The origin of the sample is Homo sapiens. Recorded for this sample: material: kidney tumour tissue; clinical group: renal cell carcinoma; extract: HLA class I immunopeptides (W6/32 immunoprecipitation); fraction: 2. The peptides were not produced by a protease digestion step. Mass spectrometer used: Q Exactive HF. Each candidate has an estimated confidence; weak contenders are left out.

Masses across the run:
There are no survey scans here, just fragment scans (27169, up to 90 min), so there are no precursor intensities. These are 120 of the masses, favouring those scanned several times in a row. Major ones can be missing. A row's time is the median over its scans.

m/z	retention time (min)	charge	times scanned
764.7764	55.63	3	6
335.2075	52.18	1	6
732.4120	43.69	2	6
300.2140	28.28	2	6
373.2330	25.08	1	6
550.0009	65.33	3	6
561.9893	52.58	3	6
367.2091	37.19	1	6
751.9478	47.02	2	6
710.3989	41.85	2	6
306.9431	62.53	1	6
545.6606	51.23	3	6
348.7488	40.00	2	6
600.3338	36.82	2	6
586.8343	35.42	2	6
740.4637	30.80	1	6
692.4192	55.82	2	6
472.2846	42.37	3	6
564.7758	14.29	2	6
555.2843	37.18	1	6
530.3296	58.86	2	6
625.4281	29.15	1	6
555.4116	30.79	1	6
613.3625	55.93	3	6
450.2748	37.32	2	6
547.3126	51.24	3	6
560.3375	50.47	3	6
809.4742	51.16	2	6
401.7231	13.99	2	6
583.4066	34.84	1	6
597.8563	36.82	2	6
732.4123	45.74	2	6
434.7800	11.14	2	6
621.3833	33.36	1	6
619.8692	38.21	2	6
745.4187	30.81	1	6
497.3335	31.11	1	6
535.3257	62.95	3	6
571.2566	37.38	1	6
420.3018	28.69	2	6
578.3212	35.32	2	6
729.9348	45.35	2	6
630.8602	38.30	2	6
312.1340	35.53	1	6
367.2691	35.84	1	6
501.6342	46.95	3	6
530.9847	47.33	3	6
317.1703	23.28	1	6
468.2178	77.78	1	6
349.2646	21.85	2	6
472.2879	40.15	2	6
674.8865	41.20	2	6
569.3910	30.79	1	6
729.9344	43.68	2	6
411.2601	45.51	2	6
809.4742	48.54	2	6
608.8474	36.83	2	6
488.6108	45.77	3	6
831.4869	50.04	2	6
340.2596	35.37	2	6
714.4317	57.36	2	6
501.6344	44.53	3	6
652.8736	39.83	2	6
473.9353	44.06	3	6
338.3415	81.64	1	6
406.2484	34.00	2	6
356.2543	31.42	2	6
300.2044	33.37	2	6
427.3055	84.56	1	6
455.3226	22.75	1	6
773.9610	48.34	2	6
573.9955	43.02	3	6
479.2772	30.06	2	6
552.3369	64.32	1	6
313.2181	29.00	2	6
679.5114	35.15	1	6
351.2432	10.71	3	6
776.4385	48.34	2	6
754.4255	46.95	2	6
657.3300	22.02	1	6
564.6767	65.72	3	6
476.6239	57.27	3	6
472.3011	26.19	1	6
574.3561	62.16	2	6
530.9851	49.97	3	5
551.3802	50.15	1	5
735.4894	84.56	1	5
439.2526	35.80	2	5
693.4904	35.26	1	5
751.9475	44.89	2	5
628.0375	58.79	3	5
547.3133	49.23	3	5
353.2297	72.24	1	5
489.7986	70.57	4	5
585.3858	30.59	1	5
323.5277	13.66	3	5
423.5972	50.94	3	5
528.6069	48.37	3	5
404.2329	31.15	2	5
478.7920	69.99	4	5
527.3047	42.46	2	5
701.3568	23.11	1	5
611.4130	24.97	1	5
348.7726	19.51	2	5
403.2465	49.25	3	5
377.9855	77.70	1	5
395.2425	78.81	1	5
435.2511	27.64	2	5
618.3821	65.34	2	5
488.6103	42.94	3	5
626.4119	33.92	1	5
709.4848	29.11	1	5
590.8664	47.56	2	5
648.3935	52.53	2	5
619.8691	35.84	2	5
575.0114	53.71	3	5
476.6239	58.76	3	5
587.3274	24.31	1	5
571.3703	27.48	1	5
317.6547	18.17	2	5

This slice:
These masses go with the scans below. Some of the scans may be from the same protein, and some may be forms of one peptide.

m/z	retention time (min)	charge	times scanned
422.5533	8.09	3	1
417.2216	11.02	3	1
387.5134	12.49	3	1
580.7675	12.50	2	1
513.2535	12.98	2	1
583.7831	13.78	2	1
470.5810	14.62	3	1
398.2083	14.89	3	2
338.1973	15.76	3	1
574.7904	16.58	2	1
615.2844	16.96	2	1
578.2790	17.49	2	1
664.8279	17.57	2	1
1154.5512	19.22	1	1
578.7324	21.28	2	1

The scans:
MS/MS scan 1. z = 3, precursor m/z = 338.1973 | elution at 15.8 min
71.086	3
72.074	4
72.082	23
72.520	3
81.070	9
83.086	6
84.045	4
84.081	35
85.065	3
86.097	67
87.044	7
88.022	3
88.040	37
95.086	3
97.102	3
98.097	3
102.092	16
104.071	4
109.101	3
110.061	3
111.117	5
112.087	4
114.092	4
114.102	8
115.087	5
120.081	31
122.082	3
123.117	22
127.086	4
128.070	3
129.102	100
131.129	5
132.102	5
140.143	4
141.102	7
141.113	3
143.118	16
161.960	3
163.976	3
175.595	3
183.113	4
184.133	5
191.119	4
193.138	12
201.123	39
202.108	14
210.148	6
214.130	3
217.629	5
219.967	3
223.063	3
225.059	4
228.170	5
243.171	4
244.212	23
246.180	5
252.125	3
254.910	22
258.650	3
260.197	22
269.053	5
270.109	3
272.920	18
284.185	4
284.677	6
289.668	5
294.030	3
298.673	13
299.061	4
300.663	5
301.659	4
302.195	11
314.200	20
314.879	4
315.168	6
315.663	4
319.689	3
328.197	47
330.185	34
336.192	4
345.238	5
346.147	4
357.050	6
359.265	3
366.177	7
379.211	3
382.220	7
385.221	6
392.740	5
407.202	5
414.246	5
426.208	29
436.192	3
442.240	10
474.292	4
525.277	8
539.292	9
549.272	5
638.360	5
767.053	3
Candidate: DLRGPDVKL [0.99]
Explained peaks:
  132.10 y1
  260.20 y2
  359.27 y3
  474.29 y4
  392.74 y7++
  385.22 b3
  442.24 b4
  539.29 b5
  114.09 y1-H2O
  243.17 y2-NH3
  88.04 a1
  201.12 a2
  414.25 a4
  270.11 int. GPD
  426.21 int. RGPD
  72.08 immonium V
  84.08 immonium K-NH3
  86.10 immonium L/I
  112.09 immonium R-NH3

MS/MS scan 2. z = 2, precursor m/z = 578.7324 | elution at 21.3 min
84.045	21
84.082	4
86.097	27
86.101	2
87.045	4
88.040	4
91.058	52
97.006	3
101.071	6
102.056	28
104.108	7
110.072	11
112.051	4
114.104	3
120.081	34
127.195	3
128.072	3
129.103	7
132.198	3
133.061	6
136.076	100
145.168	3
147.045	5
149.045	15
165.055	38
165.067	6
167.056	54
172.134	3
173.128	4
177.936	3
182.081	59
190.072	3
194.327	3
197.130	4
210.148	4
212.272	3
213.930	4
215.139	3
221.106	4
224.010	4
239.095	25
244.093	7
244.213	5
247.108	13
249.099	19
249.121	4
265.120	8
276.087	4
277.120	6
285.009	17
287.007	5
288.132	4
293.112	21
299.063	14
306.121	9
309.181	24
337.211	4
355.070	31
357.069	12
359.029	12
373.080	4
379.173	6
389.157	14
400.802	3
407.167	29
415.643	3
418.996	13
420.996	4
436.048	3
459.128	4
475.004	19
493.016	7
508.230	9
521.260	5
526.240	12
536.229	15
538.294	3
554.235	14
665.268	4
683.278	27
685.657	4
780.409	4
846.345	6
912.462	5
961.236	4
Candidate: [Gln->pyro-Glu]-QHGTFEYEY [0.99]
Explained peaks:
  182.08 y1
  249.10 b2
  306.12 b3
  407.17 b4
  554.24 b5
  683.28 b6
  846.35 b7
  293.11 y2-H2O
  389.16 b4-H2O
  536.23 b5-H2O
  665.27 b6-H2O
  84.05 a1
  221.11 a2
  379.17 a4
  526.24 a5
  101.07 immonium Q
  102.06 immonium E
  110.07 immonium H
  120.08 immonium F
  136.08 immonium Y

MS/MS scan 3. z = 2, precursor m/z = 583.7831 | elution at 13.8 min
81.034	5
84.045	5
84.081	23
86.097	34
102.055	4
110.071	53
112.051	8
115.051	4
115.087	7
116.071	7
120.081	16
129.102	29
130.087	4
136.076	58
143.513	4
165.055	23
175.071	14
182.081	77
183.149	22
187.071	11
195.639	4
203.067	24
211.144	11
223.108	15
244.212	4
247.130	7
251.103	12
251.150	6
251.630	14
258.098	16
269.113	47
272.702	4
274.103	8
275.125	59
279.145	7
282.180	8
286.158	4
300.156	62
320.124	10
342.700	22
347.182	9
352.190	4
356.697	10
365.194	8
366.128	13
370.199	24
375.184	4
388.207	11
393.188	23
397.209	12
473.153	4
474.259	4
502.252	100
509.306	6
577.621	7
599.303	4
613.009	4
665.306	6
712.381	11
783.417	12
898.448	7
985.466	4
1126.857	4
Candidate: HHLNPLADSY [0.99]
Explained peaks:
  182.08 y1
  269.11 y2
  665.31 y6
  275.13 b2
  388.21 b3
  502.25 b4
  599.30 b5
  300.16 b5++
  712.38 b6
  356.70 b6++
  783.42 b7
  898.45 b8
  985.47 b9
  251.10 y2-H2O
  366.13 y3-H2O
  370.20 b3-H2O
  247.13 a2
  474.26 a4
  175.07 int. DS-CO
  183.15 int. PL-CO
  187.07 int. AD
  203.07 int. DS
  211.14 int. PL
  251.15 int. HL
  274.10 int. ADS
  282.18 int. PLA
  365.19 int. HLN
  397.21 int. PLAD
  86.10 immonium L/I
  110.07 immonium H
  136.08 immonium Y

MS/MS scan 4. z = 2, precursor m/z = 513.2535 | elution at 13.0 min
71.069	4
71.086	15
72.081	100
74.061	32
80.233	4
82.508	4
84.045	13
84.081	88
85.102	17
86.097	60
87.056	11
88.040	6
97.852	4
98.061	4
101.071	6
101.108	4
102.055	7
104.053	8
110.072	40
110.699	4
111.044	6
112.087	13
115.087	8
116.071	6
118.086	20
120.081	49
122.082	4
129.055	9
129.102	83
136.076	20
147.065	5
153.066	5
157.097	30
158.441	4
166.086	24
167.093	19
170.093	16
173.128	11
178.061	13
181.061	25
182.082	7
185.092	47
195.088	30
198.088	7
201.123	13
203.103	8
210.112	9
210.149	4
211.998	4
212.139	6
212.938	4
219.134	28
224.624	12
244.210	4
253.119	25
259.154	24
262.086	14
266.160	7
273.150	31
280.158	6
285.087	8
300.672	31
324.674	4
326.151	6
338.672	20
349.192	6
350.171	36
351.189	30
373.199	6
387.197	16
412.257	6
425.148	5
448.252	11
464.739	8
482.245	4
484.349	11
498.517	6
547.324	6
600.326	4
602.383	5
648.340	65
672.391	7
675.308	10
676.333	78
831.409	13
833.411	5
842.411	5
Candidate: GHRPPMPSF [0.99]
Explained peaks:
  166.09 y1
  253.12 y2
  350.17 y3
  195.09 b2
  351.19 b3
  224.62 b4++
  273.15 b5++
  676.33 b6
  338.67 b6++
  387.20 b7++
  842.41 b8-H2O
  167.09 a2
  648.34 a6
  326.15 int. PPM
  104.05 immonium M
  110.07 immonium H
  112.09 immonium R-NH3
  120.08 immonium F

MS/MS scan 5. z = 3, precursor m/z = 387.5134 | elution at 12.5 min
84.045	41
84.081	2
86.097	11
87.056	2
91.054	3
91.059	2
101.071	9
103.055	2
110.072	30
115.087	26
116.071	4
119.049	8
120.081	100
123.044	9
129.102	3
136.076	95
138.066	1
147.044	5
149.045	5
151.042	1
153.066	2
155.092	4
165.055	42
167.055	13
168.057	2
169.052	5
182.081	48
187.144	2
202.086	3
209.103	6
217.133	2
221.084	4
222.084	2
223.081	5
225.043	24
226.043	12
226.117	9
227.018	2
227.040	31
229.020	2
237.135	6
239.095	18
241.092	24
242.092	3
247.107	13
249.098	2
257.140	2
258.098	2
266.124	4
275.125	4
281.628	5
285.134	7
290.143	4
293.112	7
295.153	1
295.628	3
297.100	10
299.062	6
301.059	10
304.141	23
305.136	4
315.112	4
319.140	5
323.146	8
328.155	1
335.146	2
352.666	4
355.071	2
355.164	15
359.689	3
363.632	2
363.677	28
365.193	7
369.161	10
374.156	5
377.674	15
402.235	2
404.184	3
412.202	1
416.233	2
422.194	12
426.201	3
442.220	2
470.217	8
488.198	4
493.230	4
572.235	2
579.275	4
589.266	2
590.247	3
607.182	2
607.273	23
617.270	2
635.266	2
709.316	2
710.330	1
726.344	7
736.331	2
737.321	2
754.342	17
Candidate: FHHANFPQY [0.99]
Explained peaks:
  182.08 y1
  285.13 b2
  422.19 b3
  493.23 b4
  607.27 b5
  304.14 b5++
  754.34 b6
  377.67 b6++
  426.20 b7++
  293.11 y2-NH3
  404.18 b3-H2O
  589.27 b5-H2O
  590.25 b5-NH3
  295.63 b5-NH3++
  736.33 b6-H2O
  737.32 b6-NH3
  369.16 b6-NH3++
  257.14 a2
  579.28 a5
  726.34 a6
  209.10 int. HA
  226.12 int. PQ
  275.13 int. HH
  323.15 int. HAN
  470.22 int. HANF
  84.05 immonium Q-NH3
  87.06 immonium N
  101.07 immonium Q
  110.07 immonium H
  120.08 immonium F
  136.08 immonium Y

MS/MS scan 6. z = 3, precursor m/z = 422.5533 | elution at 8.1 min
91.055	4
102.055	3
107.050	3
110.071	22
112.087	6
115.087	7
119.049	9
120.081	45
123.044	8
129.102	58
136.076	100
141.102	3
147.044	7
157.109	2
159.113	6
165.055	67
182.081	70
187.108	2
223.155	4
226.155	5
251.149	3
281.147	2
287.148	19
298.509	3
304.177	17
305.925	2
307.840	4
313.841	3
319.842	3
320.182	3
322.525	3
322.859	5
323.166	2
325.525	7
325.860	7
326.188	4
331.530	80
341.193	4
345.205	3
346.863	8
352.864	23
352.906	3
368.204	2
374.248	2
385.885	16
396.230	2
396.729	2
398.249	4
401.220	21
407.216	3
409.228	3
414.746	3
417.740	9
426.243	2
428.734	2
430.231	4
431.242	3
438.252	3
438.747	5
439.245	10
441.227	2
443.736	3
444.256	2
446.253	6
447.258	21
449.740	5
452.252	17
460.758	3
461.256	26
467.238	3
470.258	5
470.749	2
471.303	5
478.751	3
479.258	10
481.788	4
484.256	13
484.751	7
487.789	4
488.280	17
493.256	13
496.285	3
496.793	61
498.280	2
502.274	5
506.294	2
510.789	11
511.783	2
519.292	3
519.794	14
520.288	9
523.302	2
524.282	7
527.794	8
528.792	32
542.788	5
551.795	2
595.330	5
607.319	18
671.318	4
Candidate: FRYKM[Oxidation]RSVY [0.99]
Explained peaks:
  182.08 y1
  281.15 y2
  524.28 y4
  671.32 y5
  304.18 b2
  467.24 b3
  595.33 b4
  449.74 b6++
  493.26 b7++
  542.79 b8++
  607.32 y5-CH4SO
  287.15 b2-NH3
  441.23 b6-NH3++
  484.26 b7-H2O++
  439.25 a3
  401.22 p-CH4SO+++
  112.09 immonium R-NH3
  120.08 immonium F
  136.08 immonium Y

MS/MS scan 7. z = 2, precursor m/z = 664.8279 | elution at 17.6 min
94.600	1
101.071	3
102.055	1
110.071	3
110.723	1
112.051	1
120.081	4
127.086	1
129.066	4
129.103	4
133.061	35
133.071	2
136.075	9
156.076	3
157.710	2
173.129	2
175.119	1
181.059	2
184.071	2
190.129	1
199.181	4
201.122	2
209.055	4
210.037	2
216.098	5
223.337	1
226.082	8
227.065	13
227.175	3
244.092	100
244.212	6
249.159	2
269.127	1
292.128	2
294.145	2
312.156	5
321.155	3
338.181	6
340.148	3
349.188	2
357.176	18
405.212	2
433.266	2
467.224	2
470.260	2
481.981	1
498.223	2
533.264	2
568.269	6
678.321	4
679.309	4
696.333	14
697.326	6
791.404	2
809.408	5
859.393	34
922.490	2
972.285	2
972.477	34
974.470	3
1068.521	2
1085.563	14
Candidate: DQILYQTERY [0.99]
Explained peaks:
  338.18 y2
  467.22 y3
  568.27 y4
  696.33 y5
  859.39 y6
  972.48 y7
  1085.56 y8
  244.09 b2
  357.18 b3
  470.26 b4
  321.16 y2-NH3
  678.32 y5-H2O
  679.31 y5-NH3
  226.08 b2-H2O
  227.07 b2-NH3
  340.15 b3-NH3
  216.10 a2
  199.18 int. IL-CO
  227.18 int. IL
  292.13 int. YQ
  405.21 int. LYQ
  101.07 immonium Q
  102.06 immonium E
  136.08 immonium Y

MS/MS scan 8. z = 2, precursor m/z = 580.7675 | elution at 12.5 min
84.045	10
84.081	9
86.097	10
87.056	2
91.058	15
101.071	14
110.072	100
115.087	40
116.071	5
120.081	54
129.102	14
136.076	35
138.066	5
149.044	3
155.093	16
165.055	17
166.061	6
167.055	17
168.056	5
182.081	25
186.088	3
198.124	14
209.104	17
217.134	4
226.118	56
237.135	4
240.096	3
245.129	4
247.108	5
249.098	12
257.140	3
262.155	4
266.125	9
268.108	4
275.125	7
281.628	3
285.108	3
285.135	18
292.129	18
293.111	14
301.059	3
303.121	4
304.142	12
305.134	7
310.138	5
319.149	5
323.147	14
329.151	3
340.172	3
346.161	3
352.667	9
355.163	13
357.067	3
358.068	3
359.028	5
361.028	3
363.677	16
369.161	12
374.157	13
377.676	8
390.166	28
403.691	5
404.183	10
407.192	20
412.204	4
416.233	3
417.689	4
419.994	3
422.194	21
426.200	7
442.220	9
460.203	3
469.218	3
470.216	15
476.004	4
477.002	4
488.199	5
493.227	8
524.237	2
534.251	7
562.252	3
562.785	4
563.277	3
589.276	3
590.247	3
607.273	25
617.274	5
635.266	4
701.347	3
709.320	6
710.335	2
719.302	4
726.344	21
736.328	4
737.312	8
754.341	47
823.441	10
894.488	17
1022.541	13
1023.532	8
Same neutral mass as scan 5, at another charge and at about the same time. Recurring here: scan 5's b3, b4, b5, b5++, b6, b6++, b7++ and y1.
Candidate: FHHANFPQY [0.99]
Explained peaks:
  182.08 y1
  310.14 y2
  407.19 y3
  285.14 b2
  422.19 b3
  493.23 b4
  607.27 b5
  304.14 b5++
  754.34 b6
  377.68 b6++
  426.20 b7++
  292.13 y2-H2O
  293.11 y2-NH3
  390.17 y3-NH3
  404.18 b3-H2O
  590.25 b5-NH3
  736.33 b6-H2O
  737.31 b6-NH3
  369.16 b6-NH3++
  417.69 b7-NH3++
  257.14 a2
  726.34 a6
  186.09 int. AN
  198.12 int. PQ-CO
  209.10 int. HA
  217.13 int. FP-CO
  226.12 int. PQ
  245.13 int. FP
  275.13 int. HH
  323.15 int. HAN
  346.16 int. HHA
  460.20 int. HHAN
  470.22 int. HANF
  84.05 immonium Q-NH3
  87.06 immonium N
  101.07 immonium Q
  110.07 immonium H
  120.08 immonium F
  136.08 immonium Y

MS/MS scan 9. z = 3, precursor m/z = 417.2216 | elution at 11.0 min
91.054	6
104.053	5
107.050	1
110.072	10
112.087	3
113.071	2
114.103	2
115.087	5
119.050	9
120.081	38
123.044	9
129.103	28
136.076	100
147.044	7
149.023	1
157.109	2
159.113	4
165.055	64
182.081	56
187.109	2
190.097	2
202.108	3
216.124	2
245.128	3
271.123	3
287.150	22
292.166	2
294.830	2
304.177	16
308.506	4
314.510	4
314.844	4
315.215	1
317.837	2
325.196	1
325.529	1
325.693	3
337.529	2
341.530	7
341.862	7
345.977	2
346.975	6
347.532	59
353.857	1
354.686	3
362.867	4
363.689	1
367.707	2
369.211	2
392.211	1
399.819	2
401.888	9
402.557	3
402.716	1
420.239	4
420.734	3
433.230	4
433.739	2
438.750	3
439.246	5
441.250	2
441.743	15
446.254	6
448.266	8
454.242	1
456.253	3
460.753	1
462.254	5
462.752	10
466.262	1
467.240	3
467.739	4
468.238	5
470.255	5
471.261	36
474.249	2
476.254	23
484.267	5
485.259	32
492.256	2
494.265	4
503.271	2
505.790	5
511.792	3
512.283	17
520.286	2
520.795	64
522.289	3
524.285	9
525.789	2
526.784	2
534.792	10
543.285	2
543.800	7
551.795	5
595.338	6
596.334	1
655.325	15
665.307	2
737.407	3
Against scan 6, this peptide measures about 16.00 Da lighter. Recurring here: that scan's b2, b3, b4, y1 and y4. Moved by the same mass, divided by the ion's charge: scan 6's b6++ to 441.74, b7++ to 485.26, b8++ to 534.79, y5 to 655.33.
Candidate: FRYKMRSVY [0.99]
Explained peaks:
  182.08 y1
  524.29 y4
  655.33 y5
  392.21 y6++
  551.80 y8++
  304.18 b2
  467.24 b3
  595.34 b4
  363.69 b5++
  441.74 b6++
  485.26 b7++
  534.79 b8++
  543.29 y8-NH3++
  287.15 b2-NH3
  354.69 b5-H2O++
  433.23 b6-NH3++
  476.25 b7-H2O++
  525.79 b8-H2O++
  439.25 a3
  159.11 int. SV-CO
  187.11 int. SV
  292.17 int. YK
  448.27 int. RYK
  474.25 int. MRSV
  104.05 immonium M
  112.09 immonium R-NH3
  120.08 immonium F
  136.08 immonium Y

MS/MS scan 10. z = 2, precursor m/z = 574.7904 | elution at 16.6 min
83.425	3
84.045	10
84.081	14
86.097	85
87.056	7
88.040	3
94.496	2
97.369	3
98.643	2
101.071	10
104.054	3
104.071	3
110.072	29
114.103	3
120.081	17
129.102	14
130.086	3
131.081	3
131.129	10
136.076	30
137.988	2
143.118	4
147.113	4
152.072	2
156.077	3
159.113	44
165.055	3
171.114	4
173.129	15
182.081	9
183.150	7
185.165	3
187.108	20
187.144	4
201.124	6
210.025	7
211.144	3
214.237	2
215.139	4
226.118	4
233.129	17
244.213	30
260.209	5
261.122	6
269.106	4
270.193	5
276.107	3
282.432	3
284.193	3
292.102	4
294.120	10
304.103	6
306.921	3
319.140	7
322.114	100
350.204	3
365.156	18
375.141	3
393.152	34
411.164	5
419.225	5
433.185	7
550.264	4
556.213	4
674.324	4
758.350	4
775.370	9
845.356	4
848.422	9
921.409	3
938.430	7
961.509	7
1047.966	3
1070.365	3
Candidate: IPYTLQNHY [0.99]
Explained peaks:
  182.08 y1
  319.14 y2
  433.19 y3
  674.32 y5
  775.37 y6
  938.43 y7
  211.14 b2
  758.35 y6-NH3
  921.41 y7-NH3
  183.15 a2
  84.05 immonium Q-NH3
  86.10 immonium L/I
  87.06 immonium N
  101.07 immonium Q
  110.07 immonium H
  136.08 immonium Y

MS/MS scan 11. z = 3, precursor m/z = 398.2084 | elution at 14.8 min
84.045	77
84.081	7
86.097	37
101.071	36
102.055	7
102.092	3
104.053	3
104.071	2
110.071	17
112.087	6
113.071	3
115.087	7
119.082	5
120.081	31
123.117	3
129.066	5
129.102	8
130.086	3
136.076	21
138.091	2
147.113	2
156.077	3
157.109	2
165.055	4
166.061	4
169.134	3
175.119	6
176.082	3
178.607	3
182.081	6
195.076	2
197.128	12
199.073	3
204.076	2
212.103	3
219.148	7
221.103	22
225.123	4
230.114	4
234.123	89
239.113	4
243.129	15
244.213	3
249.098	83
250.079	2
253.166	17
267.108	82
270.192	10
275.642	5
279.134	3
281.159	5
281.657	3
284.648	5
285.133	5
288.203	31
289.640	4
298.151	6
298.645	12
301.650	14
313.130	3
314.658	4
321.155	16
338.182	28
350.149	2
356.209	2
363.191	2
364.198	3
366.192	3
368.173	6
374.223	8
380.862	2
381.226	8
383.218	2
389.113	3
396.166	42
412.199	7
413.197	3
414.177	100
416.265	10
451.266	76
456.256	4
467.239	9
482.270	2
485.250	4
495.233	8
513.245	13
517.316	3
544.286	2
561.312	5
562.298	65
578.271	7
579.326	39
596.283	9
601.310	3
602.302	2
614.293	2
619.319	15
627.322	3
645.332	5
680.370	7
Candidate: EHFVTQLRY [0.99]
Explained peaks:
  182.08 y1
  338.18 y2
  451.27 y3
  579.33 y4
  680.37 y5
  267.11 b2
  414.18 b3
  513.25 b4
  614.29 b5
  321.16 y2-NH3
  561.31 y4-H2O
  562.30 y4-NH3
  249.10 b2-H2O
  396.17 b3-H2O
  495.23 b4-H2O
  596.28 b5-H2O
  298.65 b5-H2O++
  102.06 a1
  239.11 a2
  485.25 a4
  212.10 int. TQ-H2O
  230.11 int. TQ
  270.19 int. LR
  285.13 int. HF
  84.05 immonium E-H2O
  86.10 immonium L/I
  101.07 immonium Q
  110.07 immonium H
  112.09 immonium R-NH3
  120.08 immonium F
  136.08 immonium Y

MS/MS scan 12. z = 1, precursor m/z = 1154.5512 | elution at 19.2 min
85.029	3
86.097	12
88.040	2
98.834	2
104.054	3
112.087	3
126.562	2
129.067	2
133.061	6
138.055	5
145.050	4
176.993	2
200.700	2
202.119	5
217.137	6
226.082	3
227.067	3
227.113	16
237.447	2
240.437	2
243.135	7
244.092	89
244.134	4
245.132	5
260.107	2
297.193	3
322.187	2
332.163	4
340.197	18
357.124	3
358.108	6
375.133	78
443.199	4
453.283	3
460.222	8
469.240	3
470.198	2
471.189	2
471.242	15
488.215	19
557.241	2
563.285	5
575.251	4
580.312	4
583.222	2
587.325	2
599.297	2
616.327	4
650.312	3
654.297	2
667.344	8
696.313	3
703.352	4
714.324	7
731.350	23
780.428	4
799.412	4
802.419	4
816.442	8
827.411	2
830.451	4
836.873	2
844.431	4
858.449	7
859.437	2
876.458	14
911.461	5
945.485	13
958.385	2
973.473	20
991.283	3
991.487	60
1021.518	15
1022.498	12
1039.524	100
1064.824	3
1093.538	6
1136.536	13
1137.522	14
Candidate: DQMISRIEY [0.99]
Explained peaks:
  580.31 y4
  667.34 y5
  780.43 y6
  911.46 y7
  1039.52 y8
  244.09 b2
  375.13 b3
  488.22 b4
  575.25 b5
  731.35 b6
  844.43 b7
  973.47 b8
  563.29 y4-NH3
  650.31 y5-NH3
  1021.52 y8-H2O
  1022.50 y8-NH3
  470.20 b4-H2O
  471.19 b4-NH3
  557.24 b5-H2O
  714.32 b6-NH3
  827.41 b7-NH3
  88.04 a1
  460.22 a4
  703.35 a6
  816.44 a7
  945.49 a8
  1136.54 p-H2O
  1137.52 p-NH3
  217.14 int. MI-CO
  243.14 int. IE
  245.13 int. MI
  260.11 int. QM
  332.16 int. MIS
  86.10 immonium L/I
  104.05 immonium M
  112.09 immonium R-NH3

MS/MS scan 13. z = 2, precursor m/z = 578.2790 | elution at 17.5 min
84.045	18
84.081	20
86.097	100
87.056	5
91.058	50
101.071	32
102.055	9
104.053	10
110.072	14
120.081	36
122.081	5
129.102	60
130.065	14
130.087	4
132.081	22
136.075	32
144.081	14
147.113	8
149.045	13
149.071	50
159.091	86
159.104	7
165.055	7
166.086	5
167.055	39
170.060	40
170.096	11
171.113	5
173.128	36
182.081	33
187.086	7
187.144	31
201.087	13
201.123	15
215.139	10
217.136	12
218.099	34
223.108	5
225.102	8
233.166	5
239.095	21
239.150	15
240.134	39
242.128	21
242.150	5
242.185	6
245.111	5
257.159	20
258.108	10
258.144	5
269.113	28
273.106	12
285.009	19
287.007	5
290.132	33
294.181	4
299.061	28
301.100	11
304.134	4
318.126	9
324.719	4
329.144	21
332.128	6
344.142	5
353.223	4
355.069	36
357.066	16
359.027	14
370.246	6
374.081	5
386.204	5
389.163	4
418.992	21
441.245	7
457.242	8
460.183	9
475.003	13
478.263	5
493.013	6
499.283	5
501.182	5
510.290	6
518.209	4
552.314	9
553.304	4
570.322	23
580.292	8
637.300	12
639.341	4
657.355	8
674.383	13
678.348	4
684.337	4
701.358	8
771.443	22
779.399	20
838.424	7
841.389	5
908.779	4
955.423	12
Candidate: WMAEQKISY [0.99]
Explained peaks:
  182.08 y1
  269.11 y2
  510.29 y4
  838.42 y7
  318.13 b2
  389.16 b3
  518.21 b4
  290.13 a2
  329.14 int. AEQ
  332.13 int. MAE
  370.25 int. QKI
  386.20 int. EQK
  457.24 int. AEQK
  460.18 int. MAEQ
  499.28 int. EQKI
  84.05 immonium E-H2O
  84.08 immonium K-NH3
  86.10 immonium L/I
  101.07 immonium Q
  102.06 immonium E
  104.05 immonium M
  136.08 immonium Y
  159.09 immonium W

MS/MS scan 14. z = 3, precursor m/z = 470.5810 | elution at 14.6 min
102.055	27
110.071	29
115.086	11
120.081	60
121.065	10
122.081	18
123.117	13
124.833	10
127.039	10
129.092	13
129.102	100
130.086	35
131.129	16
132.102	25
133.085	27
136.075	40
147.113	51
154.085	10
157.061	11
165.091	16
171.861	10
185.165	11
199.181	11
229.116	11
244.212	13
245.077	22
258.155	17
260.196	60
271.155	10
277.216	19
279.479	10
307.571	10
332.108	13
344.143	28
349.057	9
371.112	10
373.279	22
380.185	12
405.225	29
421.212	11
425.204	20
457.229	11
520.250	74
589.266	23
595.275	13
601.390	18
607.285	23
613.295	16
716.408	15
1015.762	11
Candidate: RTFDSSDEVILK [0.99]
Explained peaks:
  147.11 y1
  260.20 y2
  373.28 y3
  601.39 y5
  716.41 y6
  258.16 b2
  405.23 b3
  520.25 b4
  607.29 b5
  129.10 y1-H2O
  130.09 y1-NH3
  589.27 b5-H2O
  332.11 int. SDE
  344.14 int. DEV
  457.23 int. DEVI
  102.06 immonium E
  120.08 immonium F

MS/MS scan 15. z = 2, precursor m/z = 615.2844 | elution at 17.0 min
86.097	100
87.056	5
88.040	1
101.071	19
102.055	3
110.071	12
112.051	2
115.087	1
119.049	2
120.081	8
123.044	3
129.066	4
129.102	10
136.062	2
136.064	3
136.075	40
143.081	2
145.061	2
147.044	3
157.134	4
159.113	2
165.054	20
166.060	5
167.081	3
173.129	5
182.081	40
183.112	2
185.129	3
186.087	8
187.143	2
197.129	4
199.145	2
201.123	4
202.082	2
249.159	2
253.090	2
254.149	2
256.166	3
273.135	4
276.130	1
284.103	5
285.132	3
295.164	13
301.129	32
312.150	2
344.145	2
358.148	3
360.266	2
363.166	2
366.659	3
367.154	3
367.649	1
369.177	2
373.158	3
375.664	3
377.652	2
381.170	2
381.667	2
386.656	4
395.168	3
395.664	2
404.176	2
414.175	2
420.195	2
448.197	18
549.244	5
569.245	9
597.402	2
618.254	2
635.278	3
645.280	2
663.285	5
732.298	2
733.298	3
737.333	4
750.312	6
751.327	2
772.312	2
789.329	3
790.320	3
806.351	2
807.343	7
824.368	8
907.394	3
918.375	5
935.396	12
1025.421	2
Candidate: YHFTNSGQLY [0.99]
Explained peaks:
  182.08 y1
  295.16 y2
  301.13 b2
  448.20 b3
  549.24 b4
  663.29 b5
  750.31 b6
  375.66 b6++
  807.34 b7
  404.18 b7++
  935.40 b8
  645.28 b5-H2O
  732.30 b6-H2O
  733.30 b6-NH3
  366.66 b6-H2O++
  367.15 b6-NH3++
  789.33 b7-H2O
  790.32 b7-NH3
  395.17 b7-H2O++
  395.66 b7-NH3++
  918.38 b8-NH3
  273.14 a2
  145.06 int. SG
  186.09 int. GQ
  202.08 int. NS
  285.13 int. HF
  363.17 int. FTN
  86.10 immonium L/I
  87.06 immonium N
  101.07 immonium Q
  110.07 immonium H
  120.08 immonium F
  136.08 immonium Y

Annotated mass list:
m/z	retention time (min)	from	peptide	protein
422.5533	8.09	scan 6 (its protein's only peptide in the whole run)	FRYKM[Oxidation]RSVY	RPL9 (rests on one peptide)
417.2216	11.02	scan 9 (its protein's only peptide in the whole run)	FRYKMRSVY	RPL9 (rests on one peptide)
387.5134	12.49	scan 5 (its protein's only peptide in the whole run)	FHHANFPQY	DDX17 (rests on one peptide)
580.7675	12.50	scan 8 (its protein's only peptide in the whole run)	FHHANFPQY	DDX17 (rests on one peptide)
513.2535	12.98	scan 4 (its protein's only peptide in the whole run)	GHRPPMPSF	ADIPOR2 (or a close relative) (rests on one peptide)
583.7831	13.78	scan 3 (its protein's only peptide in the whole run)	HHLNPLADSY	ARID5B (rests on one peptide)
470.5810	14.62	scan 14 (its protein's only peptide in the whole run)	RTFDSSDEVILK	PHF8 (rests on one peptide)
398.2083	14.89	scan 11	EHFVTQLRY	PLAAT4
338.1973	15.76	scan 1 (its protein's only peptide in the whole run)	DLRGPDVKL	AHNAK (rests on one peptide)
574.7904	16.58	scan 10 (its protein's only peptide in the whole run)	IPYTLQNHY	PARN (rests on one peptide)
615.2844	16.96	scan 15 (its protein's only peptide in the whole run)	YHFTNSGQLY	BABAM2 (rests on one peptide)
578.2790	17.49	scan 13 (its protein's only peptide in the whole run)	WMAEQKISY	CIR1 (rests on one peptide)
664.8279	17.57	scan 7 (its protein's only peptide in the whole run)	DQILYQTERY	MLEC (rests on one peptide)
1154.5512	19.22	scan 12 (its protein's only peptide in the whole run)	DQMISRIEY	CSNK1D (or a close relative) (rests on one peptide)
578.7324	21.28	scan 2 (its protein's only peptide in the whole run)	[Gln->pyro-Glu]-QHGTFEYEY	SFPQ (rests on one peptide)